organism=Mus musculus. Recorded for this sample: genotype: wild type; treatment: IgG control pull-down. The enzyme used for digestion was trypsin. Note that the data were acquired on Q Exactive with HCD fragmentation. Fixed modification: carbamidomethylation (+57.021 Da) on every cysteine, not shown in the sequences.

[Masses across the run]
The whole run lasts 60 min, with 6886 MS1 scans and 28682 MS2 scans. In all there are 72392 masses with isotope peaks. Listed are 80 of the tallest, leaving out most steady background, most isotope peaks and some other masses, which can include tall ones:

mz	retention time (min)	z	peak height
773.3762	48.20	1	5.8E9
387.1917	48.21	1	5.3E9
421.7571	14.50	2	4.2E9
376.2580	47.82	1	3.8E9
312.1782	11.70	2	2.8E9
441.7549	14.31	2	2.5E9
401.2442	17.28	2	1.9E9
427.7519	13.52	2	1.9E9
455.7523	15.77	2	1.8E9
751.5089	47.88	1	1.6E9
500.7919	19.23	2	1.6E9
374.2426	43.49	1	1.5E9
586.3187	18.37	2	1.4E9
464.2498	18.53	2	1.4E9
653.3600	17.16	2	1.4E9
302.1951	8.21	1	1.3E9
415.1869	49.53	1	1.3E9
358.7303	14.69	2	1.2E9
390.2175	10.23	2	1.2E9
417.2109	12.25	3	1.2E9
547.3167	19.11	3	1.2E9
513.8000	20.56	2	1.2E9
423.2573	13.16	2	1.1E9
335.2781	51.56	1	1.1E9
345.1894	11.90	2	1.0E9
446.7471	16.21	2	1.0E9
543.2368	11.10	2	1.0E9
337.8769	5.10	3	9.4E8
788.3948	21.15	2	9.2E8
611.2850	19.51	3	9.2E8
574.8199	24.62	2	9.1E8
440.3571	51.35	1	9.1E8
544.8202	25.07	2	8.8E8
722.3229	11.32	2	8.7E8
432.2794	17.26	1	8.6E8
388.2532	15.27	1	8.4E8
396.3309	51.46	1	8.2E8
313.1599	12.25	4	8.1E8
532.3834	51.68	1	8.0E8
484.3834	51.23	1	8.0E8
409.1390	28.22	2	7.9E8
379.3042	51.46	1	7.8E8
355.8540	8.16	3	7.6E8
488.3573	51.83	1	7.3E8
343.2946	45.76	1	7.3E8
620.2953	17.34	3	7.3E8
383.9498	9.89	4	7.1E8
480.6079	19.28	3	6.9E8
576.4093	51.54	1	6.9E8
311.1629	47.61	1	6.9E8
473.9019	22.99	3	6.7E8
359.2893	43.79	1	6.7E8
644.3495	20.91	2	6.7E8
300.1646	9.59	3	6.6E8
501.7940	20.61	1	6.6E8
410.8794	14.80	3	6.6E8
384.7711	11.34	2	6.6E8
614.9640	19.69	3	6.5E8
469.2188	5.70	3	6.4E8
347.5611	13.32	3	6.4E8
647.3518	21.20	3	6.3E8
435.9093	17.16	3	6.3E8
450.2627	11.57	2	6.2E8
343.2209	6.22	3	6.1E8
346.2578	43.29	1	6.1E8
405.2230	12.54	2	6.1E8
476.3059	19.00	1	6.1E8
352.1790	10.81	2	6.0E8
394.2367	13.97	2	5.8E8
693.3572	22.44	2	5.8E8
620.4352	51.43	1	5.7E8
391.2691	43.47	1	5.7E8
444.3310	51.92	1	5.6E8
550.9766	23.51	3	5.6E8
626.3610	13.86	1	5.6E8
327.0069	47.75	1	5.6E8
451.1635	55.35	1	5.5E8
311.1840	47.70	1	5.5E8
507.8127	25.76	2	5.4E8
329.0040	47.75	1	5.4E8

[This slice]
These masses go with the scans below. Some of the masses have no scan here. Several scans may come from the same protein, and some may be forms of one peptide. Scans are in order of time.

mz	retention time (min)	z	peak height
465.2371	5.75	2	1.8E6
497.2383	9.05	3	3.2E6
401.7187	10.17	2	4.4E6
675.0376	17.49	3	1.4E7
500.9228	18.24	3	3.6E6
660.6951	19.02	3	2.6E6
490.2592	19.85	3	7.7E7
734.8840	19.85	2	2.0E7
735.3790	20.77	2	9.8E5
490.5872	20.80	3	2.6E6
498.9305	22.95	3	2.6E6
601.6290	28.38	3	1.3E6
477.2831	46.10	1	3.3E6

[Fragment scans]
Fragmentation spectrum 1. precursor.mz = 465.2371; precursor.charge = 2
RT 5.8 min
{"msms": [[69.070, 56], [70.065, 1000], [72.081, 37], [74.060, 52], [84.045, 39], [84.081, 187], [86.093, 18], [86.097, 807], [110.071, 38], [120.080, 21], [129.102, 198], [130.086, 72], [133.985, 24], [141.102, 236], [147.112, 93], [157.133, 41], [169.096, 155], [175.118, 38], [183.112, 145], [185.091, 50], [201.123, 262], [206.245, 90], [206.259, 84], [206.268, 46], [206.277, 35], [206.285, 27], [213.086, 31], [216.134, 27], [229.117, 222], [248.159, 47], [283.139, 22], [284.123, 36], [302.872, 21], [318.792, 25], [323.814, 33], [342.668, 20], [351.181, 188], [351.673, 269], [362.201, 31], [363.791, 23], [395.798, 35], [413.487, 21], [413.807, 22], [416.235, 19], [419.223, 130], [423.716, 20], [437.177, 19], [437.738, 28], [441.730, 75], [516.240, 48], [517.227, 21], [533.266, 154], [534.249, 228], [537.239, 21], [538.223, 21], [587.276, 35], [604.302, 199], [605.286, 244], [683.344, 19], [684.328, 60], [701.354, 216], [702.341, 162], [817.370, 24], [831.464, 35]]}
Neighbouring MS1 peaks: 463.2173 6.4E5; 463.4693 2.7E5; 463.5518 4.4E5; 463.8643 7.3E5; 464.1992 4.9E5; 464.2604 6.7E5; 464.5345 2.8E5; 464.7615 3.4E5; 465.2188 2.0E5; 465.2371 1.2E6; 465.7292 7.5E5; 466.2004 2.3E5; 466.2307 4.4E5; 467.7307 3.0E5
Best candidate: IDPANGNTK
Match confidence: 0.99
Alternative assignments: none
Protein: VDJ complex (A0NA69)
Peak identities:
y1+	147.11
y2+	248.16
y3+	362.20
y4+	419.22
y5+	533.27
y6+	604.30
y7+	701.35
y7++	351.18
b2+	229.12
y1-H2O+	129.10
y1-NH3+	130.09
y5-NH3+	516.24
y6-NH3+	587.28
y7-H2O+	683.34
y7-NH3+	684.33
y7-NH3++	342.67
a2+	201.12
int. PA-CO	141.10
int. PA	169.10
int. DP-CO	185.09
int. DP	213.09
int. PAN	283.14
int. DPA	284.12
imm. P	70.07
imm. T	74.06
imm. K-NH3	84.08
imm. L/I	86.10

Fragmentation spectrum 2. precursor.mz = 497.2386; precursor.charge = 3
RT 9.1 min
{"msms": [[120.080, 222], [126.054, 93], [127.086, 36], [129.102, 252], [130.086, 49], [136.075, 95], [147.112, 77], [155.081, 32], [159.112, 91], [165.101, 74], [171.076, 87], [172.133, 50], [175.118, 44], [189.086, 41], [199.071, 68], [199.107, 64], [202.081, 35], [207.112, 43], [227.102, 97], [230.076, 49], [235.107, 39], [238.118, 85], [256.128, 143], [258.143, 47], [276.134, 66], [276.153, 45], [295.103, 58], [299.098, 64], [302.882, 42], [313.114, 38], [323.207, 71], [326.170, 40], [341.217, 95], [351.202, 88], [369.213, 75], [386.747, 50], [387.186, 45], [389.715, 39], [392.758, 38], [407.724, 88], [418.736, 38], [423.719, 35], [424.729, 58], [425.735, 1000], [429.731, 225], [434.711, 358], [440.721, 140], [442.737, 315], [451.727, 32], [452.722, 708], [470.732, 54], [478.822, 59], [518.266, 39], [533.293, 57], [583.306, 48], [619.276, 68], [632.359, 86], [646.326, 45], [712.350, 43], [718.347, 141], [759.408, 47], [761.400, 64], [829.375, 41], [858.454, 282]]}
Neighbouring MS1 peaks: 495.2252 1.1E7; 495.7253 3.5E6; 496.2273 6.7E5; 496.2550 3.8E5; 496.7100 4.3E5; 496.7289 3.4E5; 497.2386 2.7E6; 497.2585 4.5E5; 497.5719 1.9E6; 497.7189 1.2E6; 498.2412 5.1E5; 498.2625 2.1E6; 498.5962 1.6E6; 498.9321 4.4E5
Best candidate: ESNDSVPEVKEEK
Match confidence: 0.99
Alternative assignments: none
Protein: Hydroxysteroid dehydrogenase-like protein 2 (Hsdl2, Q2TPA8)
Peak identities:
y1+	147.11
y2+	276.15
y4+	533.29
y5+	632.36
y6+	761.40
y7+	858.45
y7++	429.73
y1-H2O+	129.10
y1-NH3+	130.09
y2-H2O+	258.14
y3-H2O+	387.19
b2-H2O+	199.07
b3-H2O+	313.11
a2+	189.09

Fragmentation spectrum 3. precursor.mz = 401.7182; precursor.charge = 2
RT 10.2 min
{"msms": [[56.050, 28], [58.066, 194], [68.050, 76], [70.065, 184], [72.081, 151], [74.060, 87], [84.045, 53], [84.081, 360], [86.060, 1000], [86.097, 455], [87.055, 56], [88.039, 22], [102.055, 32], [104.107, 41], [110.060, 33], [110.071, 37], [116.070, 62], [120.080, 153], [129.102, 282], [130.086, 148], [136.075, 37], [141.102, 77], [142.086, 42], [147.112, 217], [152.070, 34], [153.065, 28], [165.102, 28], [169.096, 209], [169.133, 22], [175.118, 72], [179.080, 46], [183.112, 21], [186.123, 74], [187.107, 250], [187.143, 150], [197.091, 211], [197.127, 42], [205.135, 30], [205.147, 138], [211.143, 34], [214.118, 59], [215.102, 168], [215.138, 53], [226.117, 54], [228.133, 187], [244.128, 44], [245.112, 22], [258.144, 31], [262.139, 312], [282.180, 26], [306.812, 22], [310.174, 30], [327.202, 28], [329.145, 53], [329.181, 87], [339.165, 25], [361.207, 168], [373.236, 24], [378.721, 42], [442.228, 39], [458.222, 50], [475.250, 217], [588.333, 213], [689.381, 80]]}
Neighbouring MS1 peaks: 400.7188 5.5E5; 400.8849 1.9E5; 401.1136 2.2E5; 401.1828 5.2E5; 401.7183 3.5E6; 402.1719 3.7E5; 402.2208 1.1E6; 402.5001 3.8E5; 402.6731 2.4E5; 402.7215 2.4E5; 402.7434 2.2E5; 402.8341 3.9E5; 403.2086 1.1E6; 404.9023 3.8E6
Best candidate: (ac)-ATLNVDK
Match confidence: 0.90
Alternative assignments: none
Protein: a variant or close relative of Immunoglobulin heavy variable V1-42 (Ighv1-42, A0A0A6YY38)
Peak identities:
y1+	147.11
y2+	262.14
y3+	361.21
y4+	475.25
y5+	588.33
y6+	689.38
b2+	215.10
b4+	442.23
y1-H2O+	129.10
y1-NH3+	130.09
y2-H2O+	244.13
y2-NH3+	245.11
y4-NH3+	458.22
b2-H2O+	197.09
b3-H2O+	310.17
a1+	86.06
a2+	187.11
int. NV-CO	186.12
int. TL-CO	187.14
int. TL-H2O	197.13
int. NV	214.12
int. TL	215.14
int. LN	228.13
int. LNV	327.20
int. NVD	329.15
int. TLN	329.18
imm. V	72.08
imm. T	74.06
imm. K-NH3	84.08
imm. L/I	86.10
imm. N	87.06
imm. D	88.04

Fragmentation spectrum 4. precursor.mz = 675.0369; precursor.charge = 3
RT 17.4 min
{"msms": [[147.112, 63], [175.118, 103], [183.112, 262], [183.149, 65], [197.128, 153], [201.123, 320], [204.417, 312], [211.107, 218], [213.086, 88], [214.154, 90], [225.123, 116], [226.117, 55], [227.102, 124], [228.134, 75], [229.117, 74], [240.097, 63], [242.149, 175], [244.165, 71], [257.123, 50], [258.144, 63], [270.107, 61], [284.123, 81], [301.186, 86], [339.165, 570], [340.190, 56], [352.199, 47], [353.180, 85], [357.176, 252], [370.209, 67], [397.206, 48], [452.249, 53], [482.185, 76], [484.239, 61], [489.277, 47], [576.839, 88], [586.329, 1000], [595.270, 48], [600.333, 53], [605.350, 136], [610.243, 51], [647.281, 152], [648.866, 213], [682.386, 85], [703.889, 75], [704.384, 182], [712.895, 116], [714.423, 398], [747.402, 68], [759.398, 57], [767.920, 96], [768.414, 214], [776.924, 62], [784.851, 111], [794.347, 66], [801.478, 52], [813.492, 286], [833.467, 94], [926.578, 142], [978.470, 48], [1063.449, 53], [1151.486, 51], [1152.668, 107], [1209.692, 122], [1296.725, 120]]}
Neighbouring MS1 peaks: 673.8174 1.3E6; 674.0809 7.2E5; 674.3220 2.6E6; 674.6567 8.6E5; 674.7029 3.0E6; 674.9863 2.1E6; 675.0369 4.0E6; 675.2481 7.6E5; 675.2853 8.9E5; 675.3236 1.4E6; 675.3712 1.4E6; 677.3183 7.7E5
Best candidate: Q(deam)VQLQQPGAELVRPGSSVK as its M+1 isotope
Match confidence: 0.90
Alternative assignments: none
Protein: VH186.2-D-J-C mu protein (VH186.2-D-J-C mu, Q924P7)
Peak identities:
y1+	147.11
y12++	600.33
y13+	1296.73
y13++	648.87
y14++	712.90
y15++	776.92
y16++	833.47
b2+	229.12
b3+	357.18
y14-H2O++	703.89
y14-NH3++	704.38
y15-H2O++	767.92
y15-NH3++	768.41
b2-H2O+	211.11
b3-H2O+	339.17
b4-H2O+	452.25
a2+	201.12
int. PGA	226.12
int. QLQ	370.21

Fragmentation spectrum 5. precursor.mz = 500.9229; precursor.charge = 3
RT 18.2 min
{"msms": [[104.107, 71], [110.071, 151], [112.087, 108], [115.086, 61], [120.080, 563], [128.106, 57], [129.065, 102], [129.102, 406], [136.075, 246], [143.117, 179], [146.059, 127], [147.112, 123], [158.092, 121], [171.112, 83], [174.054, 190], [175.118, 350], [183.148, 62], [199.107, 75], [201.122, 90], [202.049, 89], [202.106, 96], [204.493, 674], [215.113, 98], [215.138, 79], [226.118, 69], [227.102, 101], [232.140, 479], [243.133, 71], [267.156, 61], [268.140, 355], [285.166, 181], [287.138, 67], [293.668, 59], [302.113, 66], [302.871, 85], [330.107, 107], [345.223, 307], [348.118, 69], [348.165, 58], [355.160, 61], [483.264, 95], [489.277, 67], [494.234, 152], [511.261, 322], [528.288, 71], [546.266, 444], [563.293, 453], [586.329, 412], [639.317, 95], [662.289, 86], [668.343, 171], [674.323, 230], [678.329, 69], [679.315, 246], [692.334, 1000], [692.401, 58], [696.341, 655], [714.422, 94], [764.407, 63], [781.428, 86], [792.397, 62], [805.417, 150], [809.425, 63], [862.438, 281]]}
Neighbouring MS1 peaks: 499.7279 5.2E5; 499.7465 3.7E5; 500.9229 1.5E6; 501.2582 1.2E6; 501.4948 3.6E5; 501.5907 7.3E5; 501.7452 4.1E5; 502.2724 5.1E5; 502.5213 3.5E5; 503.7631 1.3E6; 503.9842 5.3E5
Best candidate: QRPEQGLEW(diox)IGR
Match confidence: 0.90
Alternative assignments: none
Protein: VDJ complex (A0NA69)
Peak identities:
y1+	175.12
y2+	232.14
y3+	345.22
y4+	563.29
y5+	692.33
y6+	805.42
y7+	862.44
b2+	285.17
b4+	511.26
b5+	639.32
b6+	696.34
b7+	809.43
y1-NH3+	158.09
y2-NH3+	215.11
y4-NH3+	546.27
y5-H2O+	674.32
b2-H2O+	267.16
b2-NH3+	268.14
b4-NH3+	494.23
b6-H2O+	678.33
b6-NH3+	679.32
b7-NH3+	792.40
a4+	483.26
a6+	668.34
a7+	781.43
int. GL-CO	143.12
int. GL	171.11
int. PE-CO	199.11
int. LE-CO	215.14
int. PE	227.10
int. LE	243.13
int. EW(diox)-H2O	330.11
int. EW(diox)	348.12
int. PEQ	355.16
imm. R-NH3	112.09

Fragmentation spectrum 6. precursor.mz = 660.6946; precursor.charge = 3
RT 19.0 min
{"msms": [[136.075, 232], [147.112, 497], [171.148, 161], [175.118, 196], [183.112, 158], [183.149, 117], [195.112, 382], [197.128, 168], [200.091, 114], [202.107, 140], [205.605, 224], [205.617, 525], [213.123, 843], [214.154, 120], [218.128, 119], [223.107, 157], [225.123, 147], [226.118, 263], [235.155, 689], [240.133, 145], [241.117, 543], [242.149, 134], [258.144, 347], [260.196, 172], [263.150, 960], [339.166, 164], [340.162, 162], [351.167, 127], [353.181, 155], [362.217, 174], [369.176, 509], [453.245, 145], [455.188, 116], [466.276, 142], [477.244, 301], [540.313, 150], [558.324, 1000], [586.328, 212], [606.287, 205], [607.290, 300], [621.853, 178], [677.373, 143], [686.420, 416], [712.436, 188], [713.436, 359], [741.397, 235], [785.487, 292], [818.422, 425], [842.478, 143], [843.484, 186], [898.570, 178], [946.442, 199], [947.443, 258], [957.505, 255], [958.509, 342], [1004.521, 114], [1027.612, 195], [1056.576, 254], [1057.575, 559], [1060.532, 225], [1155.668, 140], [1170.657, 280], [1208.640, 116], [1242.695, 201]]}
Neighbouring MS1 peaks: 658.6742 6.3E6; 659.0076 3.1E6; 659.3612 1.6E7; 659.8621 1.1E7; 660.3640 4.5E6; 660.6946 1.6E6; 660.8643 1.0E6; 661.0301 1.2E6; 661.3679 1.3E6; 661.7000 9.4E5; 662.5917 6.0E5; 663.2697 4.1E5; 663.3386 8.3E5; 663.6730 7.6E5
Best candidate: PVQM(ox)QQPGAELVKPGASVK
Match confidence: 0.90
Alternative assignments: none
Protein: Fd (A2NXE8)
Peak identities:
y1+	147.11
y6+	558.32
y7+	686.42
y8+	785.49
y9+	898.57
y10+	1027.61
y12+	1155.67
b2+	197.13
y6-H2O+	540.31

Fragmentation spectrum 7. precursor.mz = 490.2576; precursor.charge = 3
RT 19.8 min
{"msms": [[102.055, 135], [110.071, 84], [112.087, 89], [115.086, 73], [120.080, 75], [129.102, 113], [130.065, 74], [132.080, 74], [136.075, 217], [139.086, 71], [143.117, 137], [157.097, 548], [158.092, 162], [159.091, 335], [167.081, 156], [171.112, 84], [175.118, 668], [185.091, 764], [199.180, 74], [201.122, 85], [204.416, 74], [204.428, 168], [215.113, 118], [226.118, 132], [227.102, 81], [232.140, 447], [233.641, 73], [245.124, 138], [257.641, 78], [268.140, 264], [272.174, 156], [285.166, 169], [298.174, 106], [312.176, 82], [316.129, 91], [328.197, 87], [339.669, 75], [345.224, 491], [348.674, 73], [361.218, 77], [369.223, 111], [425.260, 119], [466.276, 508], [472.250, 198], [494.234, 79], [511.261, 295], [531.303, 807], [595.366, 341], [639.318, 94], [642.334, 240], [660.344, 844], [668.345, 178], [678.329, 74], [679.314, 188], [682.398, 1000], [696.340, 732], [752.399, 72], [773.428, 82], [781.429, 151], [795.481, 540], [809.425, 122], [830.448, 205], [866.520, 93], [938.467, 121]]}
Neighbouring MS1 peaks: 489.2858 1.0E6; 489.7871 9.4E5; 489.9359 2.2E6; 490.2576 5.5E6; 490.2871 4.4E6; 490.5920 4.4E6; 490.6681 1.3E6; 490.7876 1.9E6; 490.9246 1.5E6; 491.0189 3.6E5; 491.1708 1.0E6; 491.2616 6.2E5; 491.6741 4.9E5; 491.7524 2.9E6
Against scan 5, the neutral mass is about 32.00 Da lighter. The peaks in common include that scan's b2+, b4+, b5+, b6+, b7+, y1+, y2+ and y3+. Shifted by that mass: scan 5's y4+ to 531.30, y5+ to 660.34, y6+ to 773.43, y7+ to 830.45.
Best candidate: QRPEQGLEWIGR
Match confidence: 0.99
Alternative assignments: none
Protein: VDJ complex (A0NA69)
Peak identities:
y1+	175.12
y2+	232.14
y3+	345.22
y4+	531.30
y5+	660.34
y6+	773.43
y7+	830.45
b2+	285.17
b4+	511.26
b5+	639.32
b6+	696.34
b6++	348.67
b7+	809.43
b8+	938.47
y1-NH3+	158.09
y2-NH3+	215.11
y3-NH3+	328.20
y4-NH3++	257.64
y5-H2O+	642.33
b2-NH3+	268.14
b4-NH3+	494.23
b6-H2O+	678.33
b6-NH3+	679.31
b6-H2O++	339.67
a6+	668.35
a7+	781.43
int. GL-CO	143.12
int. GL	171.11
int. PE	227.10
int. EW	316.13
imm. E	102.06
imm. R-NH3	112.09
imm. W	159.09

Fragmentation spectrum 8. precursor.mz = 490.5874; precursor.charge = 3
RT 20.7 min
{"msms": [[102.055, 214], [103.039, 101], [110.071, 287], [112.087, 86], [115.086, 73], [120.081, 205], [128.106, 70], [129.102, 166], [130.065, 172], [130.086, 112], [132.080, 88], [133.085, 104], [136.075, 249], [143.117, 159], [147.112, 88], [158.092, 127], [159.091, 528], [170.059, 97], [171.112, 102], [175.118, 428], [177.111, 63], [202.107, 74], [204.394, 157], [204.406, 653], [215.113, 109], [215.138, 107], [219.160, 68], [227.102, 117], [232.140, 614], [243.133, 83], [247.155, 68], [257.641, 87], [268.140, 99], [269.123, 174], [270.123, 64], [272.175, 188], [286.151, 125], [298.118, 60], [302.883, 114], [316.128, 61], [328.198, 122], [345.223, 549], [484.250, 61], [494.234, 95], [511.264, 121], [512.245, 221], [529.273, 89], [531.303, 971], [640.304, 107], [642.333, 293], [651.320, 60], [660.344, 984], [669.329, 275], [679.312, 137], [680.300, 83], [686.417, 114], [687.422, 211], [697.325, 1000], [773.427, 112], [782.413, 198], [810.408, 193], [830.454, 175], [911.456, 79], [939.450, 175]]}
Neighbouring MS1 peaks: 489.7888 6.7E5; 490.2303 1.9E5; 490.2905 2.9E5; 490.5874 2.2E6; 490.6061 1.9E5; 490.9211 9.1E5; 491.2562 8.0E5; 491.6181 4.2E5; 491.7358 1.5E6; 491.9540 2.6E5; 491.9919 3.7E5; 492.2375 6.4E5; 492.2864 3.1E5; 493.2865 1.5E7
Compared with scan 7, the neutral mass is about 0.99 Da heavier. Recurring here: scan 7's y1+, y2+, y3+, y4+, y5+, y6+ and y7+. Shifted by that mass: that scan's b2+ to 286.15, b4+ to 512.25, b5+ to 640.30, b6+ to 697.33, b7+ to 810.41.
Best candidate: Q(deam)RPEQGLEWIGR
Match confidence: 0.90
Alternative assignments: none
Protein: VDJ complex (A0NA69)
Peak identities:
y1+	175.12
y2+	232.14
y3+	345.22
y4+	531.30
y5+	660.34
y6+	773.43
y7+	830.45
b2+	286.15
b4+	512.25
b5+	640.30
b6+	697.33
b7+	810.41
b8+	939.45
y1-NH3+	158.09
y2-NH3+	215.11
y3-NH3+	328.20
y4-NH3++	257.64
y5-H2O+	642.33
b2-H2O+	268.14
b2-NH3+	269.12
b4-H2O+	494.23
b6-H2O+	679.31
b6-NH3+	680.30
a1+	102.06
a4+	484.25
a6+	669.33
a7+	782.41
a8+	911.46
int. GL-CO	143.12
int. GL	171.11
int. LE-CO	215.14
int. PE	227.10
int. LE	243.13
int. EW-H2O	298.12
int. EW	316.13
int. RPEQ	511.26
imm. R-NH3	112.09
imm. W	159.09

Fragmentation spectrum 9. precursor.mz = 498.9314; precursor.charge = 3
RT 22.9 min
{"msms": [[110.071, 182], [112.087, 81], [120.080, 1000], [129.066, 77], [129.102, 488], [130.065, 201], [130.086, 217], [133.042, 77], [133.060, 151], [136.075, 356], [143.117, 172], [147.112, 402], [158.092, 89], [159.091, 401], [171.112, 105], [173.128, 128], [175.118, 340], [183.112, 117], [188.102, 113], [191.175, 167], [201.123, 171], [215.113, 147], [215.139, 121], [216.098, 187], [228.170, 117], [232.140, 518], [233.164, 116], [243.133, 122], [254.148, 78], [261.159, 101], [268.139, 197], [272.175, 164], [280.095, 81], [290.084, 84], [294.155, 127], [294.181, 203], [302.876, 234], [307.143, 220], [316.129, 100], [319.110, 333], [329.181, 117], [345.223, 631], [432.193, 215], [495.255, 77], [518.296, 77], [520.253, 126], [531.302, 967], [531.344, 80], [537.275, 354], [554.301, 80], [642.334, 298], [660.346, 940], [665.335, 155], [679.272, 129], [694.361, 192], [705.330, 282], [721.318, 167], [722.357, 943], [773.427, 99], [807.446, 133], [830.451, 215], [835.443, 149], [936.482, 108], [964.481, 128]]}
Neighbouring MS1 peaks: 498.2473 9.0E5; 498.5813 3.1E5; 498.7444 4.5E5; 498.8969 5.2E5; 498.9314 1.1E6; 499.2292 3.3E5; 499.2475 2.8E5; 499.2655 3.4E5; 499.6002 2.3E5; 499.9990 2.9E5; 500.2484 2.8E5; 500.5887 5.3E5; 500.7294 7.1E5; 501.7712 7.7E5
Relative to scan 7, the neutral mass is about 26.02 Da heavier. Recurring here: scan 7's y1+, y2+, y3+, y4+, y5+, y6+ and y7+. Shifted by that mass: scan 7's b4+ to 537.28, b5+ to 665.34, b6+ to 722.36, b7+ to 835.44, b8+ to 964.48.
Best candidate: (+26)-QRPEQGLEWIGR
Match confidence: 0.75
Alternative assignments: none
Protein: VDJ complex (A0NA69), if the peptide is right
Peak identities:
y1+	175.12
y2+	232.14
y3+	345.22
y4+	531.30
y5+	660.35
y6+	773.43
y7+	830.45
b4+	537.28
b5+	665.34
b6+	722.36
b7+	835.44
b8+	964.48
y1-NH3+	158.09
y2-NH3+	215.11
y5-H2O+	642.33
b2-NH3+	294.16
b4-NH3+	520.25
b6-NH3+	705.33
a6+	694.36
a7+	807.45
a8+	936.48
int. GL-CO	143.12
int. GL	171.11
int. LE-CO	215.14
int. LE	243.13
int. EW	316.13
imm. R-NH3	112.09
imm. W	159.09

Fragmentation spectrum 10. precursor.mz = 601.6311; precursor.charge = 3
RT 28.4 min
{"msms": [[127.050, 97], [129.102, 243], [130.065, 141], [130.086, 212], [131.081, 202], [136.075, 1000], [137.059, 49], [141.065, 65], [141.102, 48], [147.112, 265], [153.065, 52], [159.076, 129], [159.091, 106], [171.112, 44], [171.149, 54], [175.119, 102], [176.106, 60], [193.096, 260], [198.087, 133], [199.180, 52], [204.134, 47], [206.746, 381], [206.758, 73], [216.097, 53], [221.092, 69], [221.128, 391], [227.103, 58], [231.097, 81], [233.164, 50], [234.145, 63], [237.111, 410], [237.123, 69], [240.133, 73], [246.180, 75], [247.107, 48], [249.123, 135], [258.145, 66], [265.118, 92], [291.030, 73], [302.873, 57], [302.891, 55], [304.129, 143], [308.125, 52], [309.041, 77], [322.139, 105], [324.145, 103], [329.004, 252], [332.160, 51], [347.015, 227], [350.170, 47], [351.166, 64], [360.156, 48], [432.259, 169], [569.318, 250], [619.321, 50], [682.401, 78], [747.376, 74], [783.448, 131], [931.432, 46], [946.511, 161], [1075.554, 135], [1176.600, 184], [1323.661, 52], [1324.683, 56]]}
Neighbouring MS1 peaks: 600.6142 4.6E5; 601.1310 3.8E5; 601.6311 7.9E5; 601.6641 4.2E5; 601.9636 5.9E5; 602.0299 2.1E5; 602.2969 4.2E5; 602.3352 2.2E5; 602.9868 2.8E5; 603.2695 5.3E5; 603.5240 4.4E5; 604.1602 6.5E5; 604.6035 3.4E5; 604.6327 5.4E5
Best candidate: ASGYTFTEYTIHWVK
Match confidence: 0.99
Alternative assignments: none
Protein: Immunoglobulin heavy variable 1-62-2 (Ighv1-62-2, A0A0A6YXZ4)
Peak identities:
y1+	147.11
y2+	246.18
y3+	432.26
y4+	569.32
y5+	682.40
y6+	783.45
y7+	946.51
y8+	1075.55
y9+	1176.60
y10+	1323.66
b2+	159.08
b3+	216.10
y1-H2O+	129.10
y1-NH3+	130.09
b2-H2O+	141.07
b3-H2O+	198.09
a2+	131.08
int. GY-CO	193.10
int. GY	221.09
int. TF-CO	221.13
int. TE	231.10
int. YT-CO	237.12
int. YT-H2O	247.11
int. TF	249.12
int. YT	265.12
int. GYT-H2O	304.13
int. SGY	308.13
int. GYT	322.14
int. HW	324.15
int. TFT-H2O	332.16
int. TFT	350.17
imm. Y	136.08
imm. W	159.09

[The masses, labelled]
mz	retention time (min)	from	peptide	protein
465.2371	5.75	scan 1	IDPANGNTK	VDJ complex (A0NA69)
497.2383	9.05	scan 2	ESNDSVPEVKEEK	Hsdl2
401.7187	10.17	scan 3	(ac)-ATLNVDK	a variant or close relative of Ighv1-42
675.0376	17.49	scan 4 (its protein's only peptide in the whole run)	Q(deam)VQLQQPGAELVRPGSSVK as its M+1 isotope	VH186.2-D-J-C mu (rests on one peptide)
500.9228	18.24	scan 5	QRPEQGLEW(diox)IGR	VDJ complex (A0NA69)
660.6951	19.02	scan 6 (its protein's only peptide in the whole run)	PVQM(ox)QQPGAELVKPGASVK	Fd (A2NXE8) (rests on one peptide)
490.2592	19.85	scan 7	QRPEQGLEWIGR	VDJ complex (A0NA69)
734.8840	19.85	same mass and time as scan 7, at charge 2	QRPEQGLEWIGR	VDJ complex (A0NA69)
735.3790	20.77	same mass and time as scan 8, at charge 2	Q(deam)RPEQGLEWIGR	VDJ complex (A0NA69)
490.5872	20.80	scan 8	Q(deam)RPEQGLEWIGR	VDJ complex (A0NA69)
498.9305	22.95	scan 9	(+26)-QRPEQGLEWIGR (uncertain)	VDJ complex (A0NA69), if the peptide is right
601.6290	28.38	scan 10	ASGYTFTEYTIHWVK	Ighv1-62-2
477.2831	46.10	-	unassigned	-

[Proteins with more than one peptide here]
- Scans 1, 5, 7 and 8: 2 peptides of VDJ complex (A0NA69). These scans cover residues 58-78 of its 122 residues. Scan 9 may belong here too.